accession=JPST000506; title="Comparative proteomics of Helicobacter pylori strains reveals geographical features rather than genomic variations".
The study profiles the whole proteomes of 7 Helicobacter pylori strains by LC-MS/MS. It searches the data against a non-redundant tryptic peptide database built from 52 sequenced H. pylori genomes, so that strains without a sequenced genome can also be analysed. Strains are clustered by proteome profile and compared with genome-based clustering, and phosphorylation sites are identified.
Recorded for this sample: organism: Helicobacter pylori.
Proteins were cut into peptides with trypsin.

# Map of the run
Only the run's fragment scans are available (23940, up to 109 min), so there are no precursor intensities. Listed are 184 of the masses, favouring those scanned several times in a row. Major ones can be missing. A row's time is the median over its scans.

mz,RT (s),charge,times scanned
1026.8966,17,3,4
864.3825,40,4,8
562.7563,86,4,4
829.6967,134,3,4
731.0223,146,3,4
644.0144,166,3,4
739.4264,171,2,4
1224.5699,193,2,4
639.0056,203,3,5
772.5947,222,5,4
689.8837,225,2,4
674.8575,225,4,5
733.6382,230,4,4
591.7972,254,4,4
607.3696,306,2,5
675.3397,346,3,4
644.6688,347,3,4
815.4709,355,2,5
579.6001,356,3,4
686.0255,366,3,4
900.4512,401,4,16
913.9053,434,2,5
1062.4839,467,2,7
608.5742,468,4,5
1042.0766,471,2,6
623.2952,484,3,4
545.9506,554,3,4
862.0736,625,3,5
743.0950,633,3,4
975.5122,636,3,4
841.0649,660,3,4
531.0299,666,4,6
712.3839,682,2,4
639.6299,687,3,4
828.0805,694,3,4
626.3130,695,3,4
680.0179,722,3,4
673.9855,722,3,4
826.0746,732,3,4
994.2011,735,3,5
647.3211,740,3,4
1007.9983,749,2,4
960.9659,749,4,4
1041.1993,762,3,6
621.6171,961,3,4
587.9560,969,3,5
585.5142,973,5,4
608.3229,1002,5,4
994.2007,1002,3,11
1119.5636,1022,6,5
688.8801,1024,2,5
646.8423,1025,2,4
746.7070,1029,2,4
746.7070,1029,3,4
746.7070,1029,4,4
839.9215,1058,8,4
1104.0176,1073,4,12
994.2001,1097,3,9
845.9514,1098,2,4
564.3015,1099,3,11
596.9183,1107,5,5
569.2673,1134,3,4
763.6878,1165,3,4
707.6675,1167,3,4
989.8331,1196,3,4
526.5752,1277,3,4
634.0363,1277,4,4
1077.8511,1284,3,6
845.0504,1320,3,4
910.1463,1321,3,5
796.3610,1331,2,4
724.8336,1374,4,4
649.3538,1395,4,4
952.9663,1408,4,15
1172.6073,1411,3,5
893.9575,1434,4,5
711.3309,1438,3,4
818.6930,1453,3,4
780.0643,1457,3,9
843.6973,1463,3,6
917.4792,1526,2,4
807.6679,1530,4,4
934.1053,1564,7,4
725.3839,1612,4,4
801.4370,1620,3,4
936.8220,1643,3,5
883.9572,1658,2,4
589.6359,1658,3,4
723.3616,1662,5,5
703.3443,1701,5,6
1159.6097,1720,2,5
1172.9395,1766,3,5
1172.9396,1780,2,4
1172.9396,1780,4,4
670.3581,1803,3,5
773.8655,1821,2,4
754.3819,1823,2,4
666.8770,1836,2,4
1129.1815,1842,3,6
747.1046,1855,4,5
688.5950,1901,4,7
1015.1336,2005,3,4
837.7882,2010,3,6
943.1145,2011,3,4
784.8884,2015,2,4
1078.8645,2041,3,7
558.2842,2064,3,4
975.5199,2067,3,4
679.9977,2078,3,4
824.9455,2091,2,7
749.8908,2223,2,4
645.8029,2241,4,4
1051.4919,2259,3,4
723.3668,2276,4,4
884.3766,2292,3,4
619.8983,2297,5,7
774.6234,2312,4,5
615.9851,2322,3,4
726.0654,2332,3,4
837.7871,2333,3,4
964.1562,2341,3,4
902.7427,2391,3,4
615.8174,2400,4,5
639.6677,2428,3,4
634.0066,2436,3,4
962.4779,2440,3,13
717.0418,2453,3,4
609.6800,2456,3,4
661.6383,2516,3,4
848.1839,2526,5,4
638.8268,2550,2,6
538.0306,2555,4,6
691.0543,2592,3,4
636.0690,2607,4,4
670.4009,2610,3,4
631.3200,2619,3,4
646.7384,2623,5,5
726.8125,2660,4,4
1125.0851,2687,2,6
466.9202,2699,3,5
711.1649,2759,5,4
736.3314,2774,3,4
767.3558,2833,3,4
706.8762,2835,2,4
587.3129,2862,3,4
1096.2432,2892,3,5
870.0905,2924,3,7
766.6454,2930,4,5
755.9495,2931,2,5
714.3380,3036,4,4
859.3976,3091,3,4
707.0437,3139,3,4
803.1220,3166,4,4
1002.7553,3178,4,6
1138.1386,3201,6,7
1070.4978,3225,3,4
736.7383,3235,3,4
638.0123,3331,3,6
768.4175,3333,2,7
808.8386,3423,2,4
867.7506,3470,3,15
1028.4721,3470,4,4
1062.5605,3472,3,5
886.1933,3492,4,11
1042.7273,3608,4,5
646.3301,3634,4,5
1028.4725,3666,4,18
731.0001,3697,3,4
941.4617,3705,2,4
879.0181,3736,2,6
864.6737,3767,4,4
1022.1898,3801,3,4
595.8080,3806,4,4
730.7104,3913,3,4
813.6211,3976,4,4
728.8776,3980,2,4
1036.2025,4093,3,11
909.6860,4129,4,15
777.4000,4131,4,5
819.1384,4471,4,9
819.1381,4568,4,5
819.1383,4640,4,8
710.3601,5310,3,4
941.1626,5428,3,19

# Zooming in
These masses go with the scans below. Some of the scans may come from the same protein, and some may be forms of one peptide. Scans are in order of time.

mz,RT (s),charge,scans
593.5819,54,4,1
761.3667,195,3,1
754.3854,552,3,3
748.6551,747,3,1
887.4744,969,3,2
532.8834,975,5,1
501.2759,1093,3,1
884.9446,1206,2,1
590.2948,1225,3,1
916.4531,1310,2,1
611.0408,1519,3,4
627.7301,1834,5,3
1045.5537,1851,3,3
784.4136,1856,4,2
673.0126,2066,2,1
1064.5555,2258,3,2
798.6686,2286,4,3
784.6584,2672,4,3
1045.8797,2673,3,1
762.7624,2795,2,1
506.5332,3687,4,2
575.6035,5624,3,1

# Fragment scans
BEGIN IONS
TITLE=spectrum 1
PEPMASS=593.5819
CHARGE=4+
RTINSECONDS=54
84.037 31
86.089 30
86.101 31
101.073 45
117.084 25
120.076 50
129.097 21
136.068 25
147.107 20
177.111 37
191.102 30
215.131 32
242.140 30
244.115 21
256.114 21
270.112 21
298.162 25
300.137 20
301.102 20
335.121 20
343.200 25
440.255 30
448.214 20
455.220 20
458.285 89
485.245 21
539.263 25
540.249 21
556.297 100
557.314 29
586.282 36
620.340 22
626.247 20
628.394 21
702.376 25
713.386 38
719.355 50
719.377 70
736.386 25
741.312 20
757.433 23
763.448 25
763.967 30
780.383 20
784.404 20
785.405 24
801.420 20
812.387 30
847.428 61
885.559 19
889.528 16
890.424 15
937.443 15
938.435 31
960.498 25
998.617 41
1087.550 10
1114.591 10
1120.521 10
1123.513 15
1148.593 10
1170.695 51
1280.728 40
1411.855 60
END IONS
Peak identities:
- 458.285: y4
- 556.297: b5
- 628.394: y6
- 719.377: b6
- 757.433: y7
- 847.428: b7
- 960.498: b8
- 998.617: y9
- 1170.695: y11
- 1280.728: y12-18
- 1411.855: y13
Possible identities:
  KINEAYQILQTALKEGLPTLK	0.90
Source protein: a variant or close relative of Adhesin-binding fucosylated histo-blood group antigen (babB, Q7WV77)

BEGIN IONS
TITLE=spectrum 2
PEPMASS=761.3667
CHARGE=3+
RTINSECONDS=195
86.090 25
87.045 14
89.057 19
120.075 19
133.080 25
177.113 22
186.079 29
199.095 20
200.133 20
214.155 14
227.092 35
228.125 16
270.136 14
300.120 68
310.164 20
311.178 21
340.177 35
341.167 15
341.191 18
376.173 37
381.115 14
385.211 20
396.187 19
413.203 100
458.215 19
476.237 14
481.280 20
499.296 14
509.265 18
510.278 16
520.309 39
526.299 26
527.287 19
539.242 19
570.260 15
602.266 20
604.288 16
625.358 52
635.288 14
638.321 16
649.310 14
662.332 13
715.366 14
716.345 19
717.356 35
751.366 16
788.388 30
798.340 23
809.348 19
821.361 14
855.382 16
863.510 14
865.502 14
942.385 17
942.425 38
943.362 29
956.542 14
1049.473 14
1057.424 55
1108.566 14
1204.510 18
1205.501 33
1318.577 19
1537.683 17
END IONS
Peak identities:
- 396.187: b4-18
- 499.296: a5
- 509.265: b5-18
- 527.287: b5
- 635.288: y5
- 798.340: y6
- 855.382: y7
- 942.385: y8
- 1057.424: y9
- 1204.510: y10
Possible identities:
  DANLIVLPELFDSGYC[Carbamidomethyl]VNDK	0.90
Source protein: a variant or close relative of Carbon-nitrogen hydrolase family protein (F7218_01030, A0A7K1NYI6)

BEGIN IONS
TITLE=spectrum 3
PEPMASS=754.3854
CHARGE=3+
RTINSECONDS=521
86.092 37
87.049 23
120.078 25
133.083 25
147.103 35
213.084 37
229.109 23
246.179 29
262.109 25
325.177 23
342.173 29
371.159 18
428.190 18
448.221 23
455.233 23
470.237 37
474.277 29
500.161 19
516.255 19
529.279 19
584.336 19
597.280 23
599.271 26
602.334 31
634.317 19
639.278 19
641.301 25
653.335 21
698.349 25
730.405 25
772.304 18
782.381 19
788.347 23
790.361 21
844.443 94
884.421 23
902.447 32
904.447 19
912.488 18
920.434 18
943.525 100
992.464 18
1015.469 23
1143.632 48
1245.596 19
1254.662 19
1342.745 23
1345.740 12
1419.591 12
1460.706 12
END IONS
Peak identities:
- 120.078: F immonium
- 246.179: y2
- 342.173: VNQ internal
- 470.237: VNQQ internal
- 584.336: y5-18
- 730.405: y6
- 788.347: b8-18
- 844.443: y7
- 912.488: y17-18^2+
- 943.525: y8
- 1143.632: y10
- 1254.662: y11-17
- 1342.745: y12
Possible identities:
  FNSADISALAQSLVNQQVEVK	0.90
Source protein: DUF1523 family protein (F7218_03350, A0A7K1NZP6)

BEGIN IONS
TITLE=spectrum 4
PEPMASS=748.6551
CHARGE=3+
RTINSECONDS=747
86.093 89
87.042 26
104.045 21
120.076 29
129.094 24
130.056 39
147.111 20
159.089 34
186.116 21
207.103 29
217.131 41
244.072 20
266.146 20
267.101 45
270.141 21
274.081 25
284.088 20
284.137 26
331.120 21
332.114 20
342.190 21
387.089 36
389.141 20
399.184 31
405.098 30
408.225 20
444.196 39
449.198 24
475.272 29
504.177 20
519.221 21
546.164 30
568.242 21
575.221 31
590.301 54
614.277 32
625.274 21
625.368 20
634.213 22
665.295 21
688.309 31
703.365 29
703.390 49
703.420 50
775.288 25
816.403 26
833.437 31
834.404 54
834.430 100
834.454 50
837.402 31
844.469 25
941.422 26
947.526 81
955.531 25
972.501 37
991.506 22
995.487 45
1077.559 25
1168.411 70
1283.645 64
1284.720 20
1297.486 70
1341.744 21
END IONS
Peak identities:
- 147.111: y1
- 159.089: W immonium
- 590.301: y5
- 703.390: y6
- 834.430: y7
- 947.526: y8
- 1168.411: b9
Possible identities:
  AYEC[Carbamidomethyl]DLDDWEIMIDTNIK	0.90
Source protein: a variant or close relative of NAD(P)-dependent oxidoreductase (C2842_01845, A0AAC8SAK0)

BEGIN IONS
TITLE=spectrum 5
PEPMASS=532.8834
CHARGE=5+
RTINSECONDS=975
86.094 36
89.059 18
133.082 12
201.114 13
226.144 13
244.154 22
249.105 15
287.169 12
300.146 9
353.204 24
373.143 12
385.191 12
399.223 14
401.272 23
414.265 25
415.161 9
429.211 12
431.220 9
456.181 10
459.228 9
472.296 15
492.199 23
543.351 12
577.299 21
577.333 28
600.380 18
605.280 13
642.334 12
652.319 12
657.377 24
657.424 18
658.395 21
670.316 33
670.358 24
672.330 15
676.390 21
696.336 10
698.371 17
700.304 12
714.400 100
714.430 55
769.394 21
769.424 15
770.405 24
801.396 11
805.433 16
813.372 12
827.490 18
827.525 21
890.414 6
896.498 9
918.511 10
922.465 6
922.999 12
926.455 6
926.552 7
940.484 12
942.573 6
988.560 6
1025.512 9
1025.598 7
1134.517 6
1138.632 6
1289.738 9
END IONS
Peak identities:
- 86.094: L/I immonium
- 373.143: b3-18
- 414.265: y4
- 492.199: b4
- 577.333: y5
- 605.280: b5
- 676.390: y6
- 805.433: y7
- 918.511: y8
Possible identities:
  EFNTLLVIDPTKEEILEVYGLPK	0.60
Source protein: Disulfide oxidoreductase B (DsbB-like protein) membrane protein (BCM300_00616, A0A238GUY6), if the peptide is right

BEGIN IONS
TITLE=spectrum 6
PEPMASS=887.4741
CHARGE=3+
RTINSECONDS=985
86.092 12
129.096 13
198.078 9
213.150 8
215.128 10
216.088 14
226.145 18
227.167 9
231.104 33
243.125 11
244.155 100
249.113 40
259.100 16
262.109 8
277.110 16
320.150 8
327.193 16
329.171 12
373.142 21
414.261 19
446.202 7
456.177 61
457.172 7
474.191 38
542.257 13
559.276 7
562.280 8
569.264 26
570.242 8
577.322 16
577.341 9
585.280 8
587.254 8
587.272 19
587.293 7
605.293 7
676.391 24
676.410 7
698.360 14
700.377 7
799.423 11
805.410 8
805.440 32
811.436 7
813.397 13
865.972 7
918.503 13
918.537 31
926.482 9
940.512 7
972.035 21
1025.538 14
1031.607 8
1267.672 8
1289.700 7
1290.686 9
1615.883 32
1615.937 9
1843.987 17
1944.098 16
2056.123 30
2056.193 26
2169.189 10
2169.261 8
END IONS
Peak identities:
- 474.191: b4-18
- 577.341: y5
- 587.272: b5-18
- 605.293: b5
- 676.410: y6
- 700.377: b6-18
- 799.423: b7-18
- 805.440: y7
- 865.972: y15^2+
- 918.537: y8
- 972.035: y17^2+
- 1031.607: y9
- 1289.700: y11
- 1615.883: y14
- 1843.987: y16
- 2056.123: y18
- 2169.261: y19
Possible identities:
  EFNTLLVIDPTKEEILEVYGLPK	0.99
Source protein: Disulfide oxidoreductase B (DsbB-like protein) membrane protein (BCM300_00616, A0A238GUY6)

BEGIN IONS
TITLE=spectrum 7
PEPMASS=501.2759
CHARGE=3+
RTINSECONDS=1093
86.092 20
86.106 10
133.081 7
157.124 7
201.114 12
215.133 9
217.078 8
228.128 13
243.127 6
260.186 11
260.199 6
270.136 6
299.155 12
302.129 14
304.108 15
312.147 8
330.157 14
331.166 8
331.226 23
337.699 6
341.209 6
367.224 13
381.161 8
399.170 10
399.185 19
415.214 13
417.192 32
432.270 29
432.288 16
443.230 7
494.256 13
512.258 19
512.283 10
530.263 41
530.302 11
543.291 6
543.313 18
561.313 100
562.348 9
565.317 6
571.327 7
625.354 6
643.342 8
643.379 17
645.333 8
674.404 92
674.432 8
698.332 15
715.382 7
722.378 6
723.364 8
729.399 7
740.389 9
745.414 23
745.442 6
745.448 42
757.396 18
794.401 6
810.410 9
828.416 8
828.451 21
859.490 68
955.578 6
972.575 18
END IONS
Peak identities:
- 260.199: y2
- 399.185: b4-18
- 417.192: b4
- 432.288: y4
- 543.313: y5-18
- 561.313: y5
- 625.354: b6-18
- 674.404: y6
- 740.389: b7-17
- 745.448: y7
- 757.396: b7
- 828.451: b8
- 859.490: y8
- 972.575: y9
Possible identities:
  LSSEILNALETALK	0.99
Source protein: Hydrogenase biosynthesis protein HydD (hydD, A0A0J8H6N2)

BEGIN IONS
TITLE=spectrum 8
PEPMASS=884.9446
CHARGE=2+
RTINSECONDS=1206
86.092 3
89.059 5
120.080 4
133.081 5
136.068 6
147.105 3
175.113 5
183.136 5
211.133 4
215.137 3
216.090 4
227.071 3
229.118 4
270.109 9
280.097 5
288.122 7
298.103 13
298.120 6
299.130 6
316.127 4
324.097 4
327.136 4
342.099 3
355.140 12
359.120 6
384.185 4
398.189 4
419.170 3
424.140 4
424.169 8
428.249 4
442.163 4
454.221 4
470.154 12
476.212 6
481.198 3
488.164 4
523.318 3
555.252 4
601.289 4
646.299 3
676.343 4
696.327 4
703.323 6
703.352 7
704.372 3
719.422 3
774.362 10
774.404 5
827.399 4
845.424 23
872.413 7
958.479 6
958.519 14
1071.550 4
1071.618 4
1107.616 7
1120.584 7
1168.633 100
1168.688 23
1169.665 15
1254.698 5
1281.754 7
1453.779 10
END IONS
Peak identities:
- 298.120: b2-18
- 316.127: b2
- 355.140: b3-18
- 703.352: y6
- 774.404: y7
- 827.399: y8-18
- 845.424: y8
- 958.519: y9
- 1168.633: y11
- 1281.754: y12
- 1453.779: y14
Possible identities:
  EWGDIPIIAAGGIWDR	0.90
Source protein: 2-nitropropane dioxygenase (AA973_02810, A0A1A9HAH7)

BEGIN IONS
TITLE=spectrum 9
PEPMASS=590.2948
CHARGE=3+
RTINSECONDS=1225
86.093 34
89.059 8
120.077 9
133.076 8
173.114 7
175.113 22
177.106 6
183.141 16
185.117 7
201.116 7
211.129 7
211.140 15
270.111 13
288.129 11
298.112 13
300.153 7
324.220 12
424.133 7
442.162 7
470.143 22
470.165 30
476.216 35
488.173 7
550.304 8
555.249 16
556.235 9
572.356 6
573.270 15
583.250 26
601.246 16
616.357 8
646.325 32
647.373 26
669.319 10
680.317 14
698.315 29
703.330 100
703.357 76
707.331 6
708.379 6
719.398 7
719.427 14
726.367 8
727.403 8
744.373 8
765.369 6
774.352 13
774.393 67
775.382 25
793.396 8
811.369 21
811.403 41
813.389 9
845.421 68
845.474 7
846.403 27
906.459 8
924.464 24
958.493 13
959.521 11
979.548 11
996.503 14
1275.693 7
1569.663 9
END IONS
Same neutral mass as scan 8, in a different charge state and at about the same time. Recurring here: scan 8's y6, y7 and y8.
Peak identities:
- 86.093: L/I immonium
- 288.129: a2
- 298.112: b2-18
- 470.165: b4-18
- 476.216: y3
- 488.173: b4
- 583.250: b5-18
- 601.246: b5
- 646.325: y5
- 680.317: b6-18
- 698.315: b6
- 703.357: y6
- 727.403: y14^2+
- 774.393: y7
- 793.396: b7-18
- 811.403: b7
- 845.421: y8
- 906.459: b8-18
- 924.464: b8
- 958.493: y9
- 1275.693: b13-18
Possible identities:
  EWGDIPIIAAGGIWDR	0.99
Source protein: 2-nitropropane dioxygenase (AA973_02810, A0A1A9HAH7)

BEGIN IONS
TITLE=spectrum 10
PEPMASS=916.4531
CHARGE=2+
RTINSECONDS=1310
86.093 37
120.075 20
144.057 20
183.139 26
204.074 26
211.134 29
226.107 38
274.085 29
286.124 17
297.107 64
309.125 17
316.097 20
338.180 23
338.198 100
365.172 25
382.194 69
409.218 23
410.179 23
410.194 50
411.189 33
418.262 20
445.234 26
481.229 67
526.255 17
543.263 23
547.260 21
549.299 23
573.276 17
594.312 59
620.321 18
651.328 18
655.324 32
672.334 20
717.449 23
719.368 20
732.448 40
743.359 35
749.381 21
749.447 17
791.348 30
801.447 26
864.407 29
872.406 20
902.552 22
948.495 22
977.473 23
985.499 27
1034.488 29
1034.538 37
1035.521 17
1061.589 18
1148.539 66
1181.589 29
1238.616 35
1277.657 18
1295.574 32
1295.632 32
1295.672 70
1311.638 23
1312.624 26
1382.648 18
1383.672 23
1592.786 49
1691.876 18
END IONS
Peak identities:
- 418.262: y4
- 549.299: y5
- 749.381: y7
- 864.407: y8
- 1034.538: y10
- 1181.589: y11
- 1238.616: y12
- 1295.632: y13
Possible identities:
  [Gln->pyro-Glu]-QILAQGGFGLDEAMASIK	0.90
Source protein: a variant or close relative of Gfo/Idh/MocA family oxidoreductase (F7218_06600, A0A7K1P1C8)

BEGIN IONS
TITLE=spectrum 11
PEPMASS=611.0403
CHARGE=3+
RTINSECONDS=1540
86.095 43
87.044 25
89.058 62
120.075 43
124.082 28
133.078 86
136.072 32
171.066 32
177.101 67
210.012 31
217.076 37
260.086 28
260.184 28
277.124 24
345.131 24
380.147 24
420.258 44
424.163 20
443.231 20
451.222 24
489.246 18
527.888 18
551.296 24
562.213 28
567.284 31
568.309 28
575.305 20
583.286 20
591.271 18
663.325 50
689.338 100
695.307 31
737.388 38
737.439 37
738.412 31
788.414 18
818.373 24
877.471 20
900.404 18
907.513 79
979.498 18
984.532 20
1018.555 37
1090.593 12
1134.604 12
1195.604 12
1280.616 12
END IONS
Peak identities: none made
Possible identities: not identified

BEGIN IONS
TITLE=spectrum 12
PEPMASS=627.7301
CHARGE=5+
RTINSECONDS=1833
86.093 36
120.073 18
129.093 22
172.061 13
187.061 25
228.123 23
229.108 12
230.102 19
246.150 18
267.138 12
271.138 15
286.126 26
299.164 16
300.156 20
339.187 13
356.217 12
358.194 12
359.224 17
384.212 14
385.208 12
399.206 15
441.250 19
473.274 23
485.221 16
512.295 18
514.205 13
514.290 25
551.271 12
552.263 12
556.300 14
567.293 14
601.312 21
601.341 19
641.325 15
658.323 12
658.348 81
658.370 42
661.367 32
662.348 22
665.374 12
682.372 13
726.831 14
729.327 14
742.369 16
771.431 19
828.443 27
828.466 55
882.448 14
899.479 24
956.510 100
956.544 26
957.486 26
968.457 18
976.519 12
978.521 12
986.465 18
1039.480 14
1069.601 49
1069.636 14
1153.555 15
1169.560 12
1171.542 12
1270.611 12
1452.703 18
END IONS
Peak identities:
- 271.138: GNV internal
- 300.156: b3
- 473.274: y4
- 601.341: y5
- 641.325: y6-17
- 658.370: y6
- 742.369: b8
- 828.466: y8
- 956.544: y10
- 1069.601: y11
- 1169.560: b12
- 1452.703: b15-18
Possible identities:
  DALNASGLKPSDVDSVILGNVLGAGLGQNIAR	0.90
Source protein: a variant or close relative of Acetyl-CoA C-acetyltransferase (EC518_04185, A0A438XPS7)

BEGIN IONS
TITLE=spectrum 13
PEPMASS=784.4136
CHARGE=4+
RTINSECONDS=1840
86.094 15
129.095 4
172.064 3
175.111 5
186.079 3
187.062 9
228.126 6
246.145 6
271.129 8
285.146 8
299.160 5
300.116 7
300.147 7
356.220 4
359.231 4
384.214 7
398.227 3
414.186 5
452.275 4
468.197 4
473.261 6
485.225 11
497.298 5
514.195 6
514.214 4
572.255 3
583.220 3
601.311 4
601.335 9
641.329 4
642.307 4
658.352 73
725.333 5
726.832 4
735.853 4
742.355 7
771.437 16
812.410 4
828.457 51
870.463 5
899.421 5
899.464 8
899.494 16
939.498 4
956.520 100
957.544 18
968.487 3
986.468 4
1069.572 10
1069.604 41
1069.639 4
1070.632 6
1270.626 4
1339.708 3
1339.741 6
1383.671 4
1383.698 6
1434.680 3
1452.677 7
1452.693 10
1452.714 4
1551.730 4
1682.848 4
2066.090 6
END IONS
Same neutral mass as scan 12, at another charge and at about the same time. Shared peaks include that scan's b8, y5, y8 and y11.
Peak identities:
- 86.094: L/I immonium
- 300.116: PSD internal
- 359.231: y3
- 468.197: b5-17
- 485.225: b5
- 514.214: PSDVD internal
- 572.255: b6
- 601.335: y5
- 641.329: y6-17
- 658.352: y6
- 725.333: b8-17
- 735.853: b15^2+
- 742.355: b8
- 771.437: y7
- 828.457: y8
- 870.463: b9
- 899.494: y9
- 939.498: y10-17
- 956.520: y10
- 1069.604: y11
- 1339.741: y14
- 1383.671: b14
- 1452.693: b15-18
- 1551.730: b16-18
- 1682.848: b17
- 2066.090: b21
Possible identities:
  DALNASGLKPSDVDSVILGNVLGAGLGQNIAR	0.90
Source protein: a variant or close relative of Acetyl-CoA C-acetyltransferase (EC518_04185, A0A438XPS7)

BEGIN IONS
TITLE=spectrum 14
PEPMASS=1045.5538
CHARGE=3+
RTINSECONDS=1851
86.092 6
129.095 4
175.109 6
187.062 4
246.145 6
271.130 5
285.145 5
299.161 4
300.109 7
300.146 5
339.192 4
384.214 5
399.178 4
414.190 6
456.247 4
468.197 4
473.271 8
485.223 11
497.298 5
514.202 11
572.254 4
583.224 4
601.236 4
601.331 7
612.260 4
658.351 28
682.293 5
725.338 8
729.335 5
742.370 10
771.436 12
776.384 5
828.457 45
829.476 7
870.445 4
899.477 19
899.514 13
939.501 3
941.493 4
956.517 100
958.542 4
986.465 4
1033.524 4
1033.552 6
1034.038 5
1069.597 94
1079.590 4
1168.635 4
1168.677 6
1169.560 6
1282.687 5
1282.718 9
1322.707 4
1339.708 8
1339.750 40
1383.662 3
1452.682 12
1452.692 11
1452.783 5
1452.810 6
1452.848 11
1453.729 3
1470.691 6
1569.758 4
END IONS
Same neutral mass as scan 13, in a different charge state and at about the same time. Recurring here: scan 13's y5, y6, y7, y8, y9, y10, y11 and y14.
Peak identities:
- 414.190: b4
- 456.247: y4-17
- 468.197: b5-17
- 473.271: y4
- 485.223: b5
- 572.254: b6
- 601.236: PSDVDS internal
- 601.331: y5
- 612.260: b7-17
- 658.351: y6
- 725.338: b8-17
- 742.370: b8
- 771.436: y7
- 776.384: b16-18^2+
- 828.457: y8
- 870.445: b9
- 899.514: y9
- 939.501: y10-17
- 956.517: y10
- 1033.552: b21^2+
- 1069.597: y11
- 1168.677: y12
- 1169.560: b12
- 1282.718: y13
- 1322.707: y14-17
- 1339.750: y14
- 1383.662: b14
- 1452.692: b15-18
- 1452.810: y15
- 1470.691: b15
- 1569.758: b16
Possible identities:
  DALNASGLKPSDVDSVILGNVLGAGLGQNIAR	0.99
Source protein: a variant or close relative of Acetyl-CoA C-acetyltransferase (EC518_04185, A0A438XPS7)

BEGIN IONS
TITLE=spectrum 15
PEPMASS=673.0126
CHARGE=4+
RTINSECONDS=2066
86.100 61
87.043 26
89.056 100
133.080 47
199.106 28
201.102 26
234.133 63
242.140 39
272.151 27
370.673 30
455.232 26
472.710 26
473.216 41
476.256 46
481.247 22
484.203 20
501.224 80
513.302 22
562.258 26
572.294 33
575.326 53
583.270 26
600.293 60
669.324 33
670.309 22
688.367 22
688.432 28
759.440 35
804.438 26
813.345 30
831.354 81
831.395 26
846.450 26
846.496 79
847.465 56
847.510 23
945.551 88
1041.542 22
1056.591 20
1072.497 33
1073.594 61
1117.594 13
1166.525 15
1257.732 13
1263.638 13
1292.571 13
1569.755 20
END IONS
Peak identities: none made
Possible identities: not identified

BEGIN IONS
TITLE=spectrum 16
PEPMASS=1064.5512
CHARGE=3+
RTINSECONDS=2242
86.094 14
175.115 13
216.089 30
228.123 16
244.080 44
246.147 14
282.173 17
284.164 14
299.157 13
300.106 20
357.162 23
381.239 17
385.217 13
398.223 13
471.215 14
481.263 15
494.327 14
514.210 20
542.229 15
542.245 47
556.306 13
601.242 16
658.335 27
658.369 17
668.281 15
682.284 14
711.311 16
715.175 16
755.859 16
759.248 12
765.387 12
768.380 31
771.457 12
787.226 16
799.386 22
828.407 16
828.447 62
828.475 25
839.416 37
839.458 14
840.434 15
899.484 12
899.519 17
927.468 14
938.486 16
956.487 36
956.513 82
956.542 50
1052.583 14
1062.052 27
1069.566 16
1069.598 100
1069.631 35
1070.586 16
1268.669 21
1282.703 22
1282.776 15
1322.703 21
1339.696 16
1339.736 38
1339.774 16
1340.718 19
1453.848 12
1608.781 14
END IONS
Peak identities:
- 86.094: L/I immonium
- 175.115: y1
- 471.215: b4
- 514.210: PSDVD internal
- 542.245: b5
- 601.242: PSDVDS internal
- 658.369: y6
- 755.859: b15-17^2+
- 771.457: y7
- 799.386: b8
- 828.475: y8
- 899.484: a9
- 899.519: y9
- 927.468: b9
- 956.513: y10
- 1052.583: y11-17
- 1062.052: b21^2+
- 1069.598: y11
- 1282.703: y13
- 1322.703: y14-17
- 1339.736: y14
- 1608.781: b16-18
Possible identities:
  [Carbamidomethyl]-DALNASGLKPSDVDSVILGNVLGAGLGQNIAR	0.25
  D[Carbamidomethyl]ALNASGLKPSDVDSVILGNVLGAGLGQNIAR	0.10
Localization is not certain.
Source protein: a variant or close relative of Acetyl-CoA C-acetyltransferase (EC518_04185, A0A438XPS7), if the peptide is right

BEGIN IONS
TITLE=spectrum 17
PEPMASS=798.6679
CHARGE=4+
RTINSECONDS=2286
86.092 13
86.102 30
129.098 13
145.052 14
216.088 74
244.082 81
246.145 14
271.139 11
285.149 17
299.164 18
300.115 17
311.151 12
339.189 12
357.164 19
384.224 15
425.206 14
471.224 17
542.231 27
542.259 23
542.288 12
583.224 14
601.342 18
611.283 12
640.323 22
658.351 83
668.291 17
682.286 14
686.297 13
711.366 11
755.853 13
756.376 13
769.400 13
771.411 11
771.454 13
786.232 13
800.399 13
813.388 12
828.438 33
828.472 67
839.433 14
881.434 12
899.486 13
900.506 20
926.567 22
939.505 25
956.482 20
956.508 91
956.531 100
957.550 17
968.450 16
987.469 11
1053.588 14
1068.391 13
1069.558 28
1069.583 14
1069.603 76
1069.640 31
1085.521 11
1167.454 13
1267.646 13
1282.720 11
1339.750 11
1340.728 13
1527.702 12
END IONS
Peak identities:
- 271.139: GNV internal
- 384.224: LGNV internal
- 471.224: b4
- 542.259: b5
- 601.342: y5
- 611.283: b6-18
- 658.351: y6
- 668.291: b7-18
- 686.297: b7
- 755.853: b15-17^2+
- 771.454: y7
- 828.472: y8
- 939.505: y10-17
- 956.531: y10
- 1069.603: y11
- 1282.720: y13
- 1339.750: y14
- 1527.702: b15
Possible identities:
  [Carbamidomethyl]-DALNASGLKPSDVDSVILGNVLGAGLGQNIAR	0.35
Source protein: a variant or close relative of Acetyl-CoA C-acetyltransferase (EC518_04185, A0A438XPS7), if the peptide is right

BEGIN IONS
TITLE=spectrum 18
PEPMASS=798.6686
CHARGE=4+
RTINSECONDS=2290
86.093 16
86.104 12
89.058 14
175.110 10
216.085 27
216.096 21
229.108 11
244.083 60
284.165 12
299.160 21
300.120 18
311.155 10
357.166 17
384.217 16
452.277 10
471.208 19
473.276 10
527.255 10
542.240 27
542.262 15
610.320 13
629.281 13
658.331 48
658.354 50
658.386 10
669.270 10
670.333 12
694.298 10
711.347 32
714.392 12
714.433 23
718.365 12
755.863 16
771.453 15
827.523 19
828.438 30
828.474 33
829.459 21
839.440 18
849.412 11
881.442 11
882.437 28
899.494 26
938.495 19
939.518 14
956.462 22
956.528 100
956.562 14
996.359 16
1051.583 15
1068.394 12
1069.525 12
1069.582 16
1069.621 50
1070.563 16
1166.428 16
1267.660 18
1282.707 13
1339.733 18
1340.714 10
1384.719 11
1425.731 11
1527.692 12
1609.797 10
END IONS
Peak identities:
- 86.093: L/I immonium
- 216.096: a2
- 471.208: b4
- 473.276: y4
- 542.262: b5
- 629.281: b6
- 658.354: y6
- 669.270: b7-17
- 755.863: b15-17^2+
- 771.453: y7
- 828.474: y8
- 899.494: y9
- 956.528: y10
- 1069.621: y11
- 1267.660: b26^2+
- 1282.707: y13
- 1339.733: y14
- 1527.692: b15
Possible identities:
  [Carbamidomethyl]-DALNASGLKPSDVDSVILGNVLGAGLGQNIAR	0.40
Source protein: a variant or close relative of Acetyl-CoA C-acetyltransferase (EC518_04185, A0A438XPS7), if the peptide is right

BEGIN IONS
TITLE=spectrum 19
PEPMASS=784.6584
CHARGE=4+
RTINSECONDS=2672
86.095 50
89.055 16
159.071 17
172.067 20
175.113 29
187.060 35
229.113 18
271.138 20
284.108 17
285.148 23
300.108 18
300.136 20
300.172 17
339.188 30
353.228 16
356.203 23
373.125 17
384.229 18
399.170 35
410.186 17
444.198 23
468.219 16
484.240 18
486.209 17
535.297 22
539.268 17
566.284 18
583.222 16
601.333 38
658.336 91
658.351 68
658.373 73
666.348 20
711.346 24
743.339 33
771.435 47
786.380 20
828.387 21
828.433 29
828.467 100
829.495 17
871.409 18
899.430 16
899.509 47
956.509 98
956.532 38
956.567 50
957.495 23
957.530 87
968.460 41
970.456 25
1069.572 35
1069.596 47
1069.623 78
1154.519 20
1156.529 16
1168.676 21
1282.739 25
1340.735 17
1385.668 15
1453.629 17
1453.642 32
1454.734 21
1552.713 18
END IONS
Peak identities:
- 86.095: L/I immonium
- 271.138: GNV internal
- 601.333: y5
- 658.373: y6
- 771.435: y7
- 828.467: y8
- 871.409: b9
- 899.509: y9
- 956.532: y10
- 968.460: b10
- 1069.623: y11
- 1168.676: y12
- 1282.739: y13
- 1453.642: b15-18
- 1552.713: b16-18
Possible identities:
  DALNASGLEPSDVDSVILGNVLGAGLGQNIAR	0.90
Source protein: a variant or close relative of Acetyl-CoA C-acetyltransferase (EC518_04185, A0A438XPS7)

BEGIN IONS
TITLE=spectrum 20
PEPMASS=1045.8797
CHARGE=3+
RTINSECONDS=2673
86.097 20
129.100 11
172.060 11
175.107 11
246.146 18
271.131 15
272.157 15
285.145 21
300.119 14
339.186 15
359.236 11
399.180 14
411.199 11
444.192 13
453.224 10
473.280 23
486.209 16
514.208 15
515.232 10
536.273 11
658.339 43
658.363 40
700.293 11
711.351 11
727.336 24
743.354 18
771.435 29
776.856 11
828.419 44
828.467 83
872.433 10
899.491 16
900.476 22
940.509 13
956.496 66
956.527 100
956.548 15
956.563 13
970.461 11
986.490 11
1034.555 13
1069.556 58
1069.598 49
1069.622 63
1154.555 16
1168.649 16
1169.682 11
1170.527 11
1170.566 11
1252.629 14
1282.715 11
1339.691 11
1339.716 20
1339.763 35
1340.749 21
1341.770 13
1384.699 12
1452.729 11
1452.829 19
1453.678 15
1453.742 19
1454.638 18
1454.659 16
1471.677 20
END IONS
The same neutral mass as scan 19, at another charge and at about the same time. The peaks in common include that scan's y6, y7, y8, y9, y10, y11 and y13.
Peak identities:
- 86.097: L/I immonium
- 272.157: a3
- 300.119: PSD internal
- 359.236: y3
- 473.280: y4
- 658.363: y6
- 771.435: y7
- 828.467: y8
- 899.491: y9
- 956.527: y10
- 1069.622: y11
- 1170.527: b12
- 1282.715: y13
- 1339.763: y14
- 1452.829: y15
- 1454.638: b15-17
- 1471.677: b15
Possible identities:
  DALNASGLEPSDVDSVILGNVLGAGLGQNIAR	0.85
  DALNASGLKPSDVDSVILGNVLGAGLGQNIAR as its M+1 isotope	0.05
Another sequence also explains some of the peaks.
Source protein: a variant or close relative of Acetyl-CoA C-acetyltransferase (EC518_04185, A0A438XPS7)

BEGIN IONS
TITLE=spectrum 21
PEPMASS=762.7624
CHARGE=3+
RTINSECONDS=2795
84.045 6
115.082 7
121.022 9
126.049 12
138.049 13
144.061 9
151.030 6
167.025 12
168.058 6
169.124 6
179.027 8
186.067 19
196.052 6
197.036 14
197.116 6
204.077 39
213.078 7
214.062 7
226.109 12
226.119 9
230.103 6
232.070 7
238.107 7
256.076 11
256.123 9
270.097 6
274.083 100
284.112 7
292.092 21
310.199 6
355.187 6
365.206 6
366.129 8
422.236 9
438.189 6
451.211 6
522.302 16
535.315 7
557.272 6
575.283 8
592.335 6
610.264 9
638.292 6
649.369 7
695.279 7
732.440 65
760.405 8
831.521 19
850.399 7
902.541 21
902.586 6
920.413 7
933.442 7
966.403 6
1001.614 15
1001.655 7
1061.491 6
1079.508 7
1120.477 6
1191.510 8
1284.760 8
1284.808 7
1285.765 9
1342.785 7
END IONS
Peak identities: none made
Possible identities: no confident match

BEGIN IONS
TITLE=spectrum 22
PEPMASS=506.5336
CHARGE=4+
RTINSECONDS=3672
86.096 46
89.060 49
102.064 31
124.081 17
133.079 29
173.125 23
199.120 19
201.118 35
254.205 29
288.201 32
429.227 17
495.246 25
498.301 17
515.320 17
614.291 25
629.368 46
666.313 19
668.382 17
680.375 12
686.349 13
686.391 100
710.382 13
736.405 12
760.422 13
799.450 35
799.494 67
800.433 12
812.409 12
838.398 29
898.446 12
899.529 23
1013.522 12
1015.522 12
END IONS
Peak identities:
- 86.096: L/I immonium
- 173.125: a2
- 288.201: y2
- 429.227: b4
- 498.301: y4-17
- 515.320: y4
- 629.368: y6
- 686.391: y7
- 710.382: b7-17
- 799.494: y8
Possible identities:
  SLVENAIEVGIVIGGGNIIR	0.90
Source protein: a variant or close relative of Uridylate kinase (pyrH, P56106)

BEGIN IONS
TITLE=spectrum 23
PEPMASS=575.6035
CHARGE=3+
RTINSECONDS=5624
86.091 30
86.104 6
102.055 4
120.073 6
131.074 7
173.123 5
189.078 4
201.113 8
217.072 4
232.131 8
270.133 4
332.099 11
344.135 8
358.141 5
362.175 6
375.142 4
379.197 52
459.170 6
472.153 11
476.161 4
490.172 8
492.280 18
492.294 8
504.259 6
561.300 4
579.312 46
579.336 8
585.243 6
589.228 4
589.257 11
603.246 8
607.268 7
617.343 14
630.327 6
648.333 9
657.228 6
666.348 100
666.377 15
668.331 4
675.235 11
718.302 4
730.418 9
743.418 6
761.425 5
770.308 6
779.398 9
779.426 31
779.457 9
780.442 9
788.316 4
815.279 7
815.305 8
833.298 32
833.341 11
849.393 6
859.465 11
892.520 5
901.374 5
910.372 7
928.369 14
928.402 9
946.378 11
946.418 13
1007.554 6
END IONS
Peak identities:
- 102.055: E immonium
- 459.170: DLDD internal
- 490.172: b5
- 492.294: y4
- 579.336: y5
- 585.243: b6-18
- 666.348: y6
- 718.302: b7
- 761.425: y7-18
- 779.426: y7
- 815.305: b8-18
- 892.520: y8
- 928.402: b9-18
- 946.418: b9
- 1007.554: y9
Possible identities:
  SASEDLDDILSSIFGR	0.90
Source protein: DnaJ domain-containing protein (HGK51_02150, A0ABD7CBY8)

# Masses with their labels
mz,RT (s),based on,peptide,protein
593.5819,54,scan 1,KINEAYQILQTALKEGLPTLK,a variant or close relative of babB
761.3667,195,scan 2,DANLIVLPELFDSGYC[Carbamidomethyl]VNDK,a variant or close relative of Carbon-nitrogen hydrolase family protein (A0A7K1NYI6)
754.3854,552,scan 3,FNSADISALAQSLVNQQVEVK,DUF1523 family protein (A0A7K1NZP6)
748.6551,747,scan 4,AYEC[Carbamidomethyl]DLDDWEIMIDTNIK,a variant or close relative of NAD(P)-dependent oxidoreductase (A0AAC8SAK0)
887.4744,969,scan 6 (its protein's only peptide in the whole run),EFNTLLVIDPTKEEILEVYGLPK,Disulfide oxidoreductase B (DsbB-like protein) membrane protein (A0A238GUY6) (rests on one peptide)
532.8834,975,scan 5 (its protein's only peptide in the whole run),EFNTLLVIDPTKEEILEVYGLPK (uncertain),"Disulfide oxidoreductase B (DsbB-like protein) membrane protein (A0A238GUY6), if the peptide is right (rests on one peptide)"
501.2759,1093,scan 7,LSSEILNALETALK,hydD
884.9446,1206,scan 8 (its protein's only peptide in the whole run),EWGDIPIIAAGGIWDR,2-nitropropane dioxygenase (A0A1A9HAH7) (rests on one peptide)
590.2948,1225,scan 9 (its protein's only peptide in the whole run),EWGDIPIIAAGGIWDR,2-nitropropane dioxygenase (A0A1A9HAH7) (rests on one peptide)
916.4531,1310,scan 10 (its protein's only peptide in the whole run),[Gln->pyro-Glu]-QILAQGGFGLDEAMASIK,a variant or close relative of Gfo/Idh/MocA family oxidoreductase (A0A7K1P1C8) (rests on one peptide)
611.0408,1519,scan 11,unlabelled,-
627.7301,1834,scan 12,DALNASGLKPSDVDSVILGNVLGAGLGQNIAR,a variant or close relative of Acetyl-CoA C-acetyltransferase (A0A438XPS7)
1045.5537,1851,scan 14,DALNASGLKPSDVDSVILGNVLGAGLGQNIAR,a variant or close relative of Acetyl-CoA C-acetyltransferase (A0A438XPS7)
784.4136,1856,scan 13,DALNASGLKPSDVDSVILGNVLGAGLGQNIAR,a variant or close relative of Acetyl-CoA C-acetyltransferase (A0A438XPS7)
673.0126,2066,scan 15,unlabelled,-
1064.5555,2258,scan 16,[Carbamidomethyl]-DALNASGLKPSDVDSVILGNVLGAGLGQNIAR (only a guess),"a variant or close relative of Acetyl-CoA C-acetyltransferase (A0A438XPS7), if the peptide is right"
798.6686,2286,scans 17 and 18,[Carbamidomethyl]-DALNASGLKPSDVDSVILGNVLGAGLGQNIAR (only a guess),"a variant or close relative of Acetyl-CoA C-acetyltransferase (A0A438XPS7), if the peptide is right"
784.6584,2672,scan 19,DALNASGLEPSDVDSVILGNVLGAGLGQNIAR,a variant or close relative of Acetyl-CoA C-acetyltransferase (A0A438XPS7)
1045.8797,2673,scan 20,DALNASGLEPSDVDSVILGNVLGAGLGQNIAR,a variant or close relative of Acetyl-CoA C-acetyltransferase (A0A438XPS7)
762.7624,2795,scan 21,unlabelled,-
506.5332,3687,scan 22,SLVENAIEVGIVIGGGNIIR,a variant or close relative of pyrH
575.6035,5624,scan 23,SASEDLDDILSSIFGR,DnaJ domain-containing protein (A0ABD7CBY8)

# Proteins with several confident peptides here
- Scans 12, 13, 14, 19 and 20: 2 peptides of Acetyl-CoA C-acetyltransferase (EC518_04185, A0A438XPS7) or of its close relatives. Scans 16, 17 and 18 may belong here too.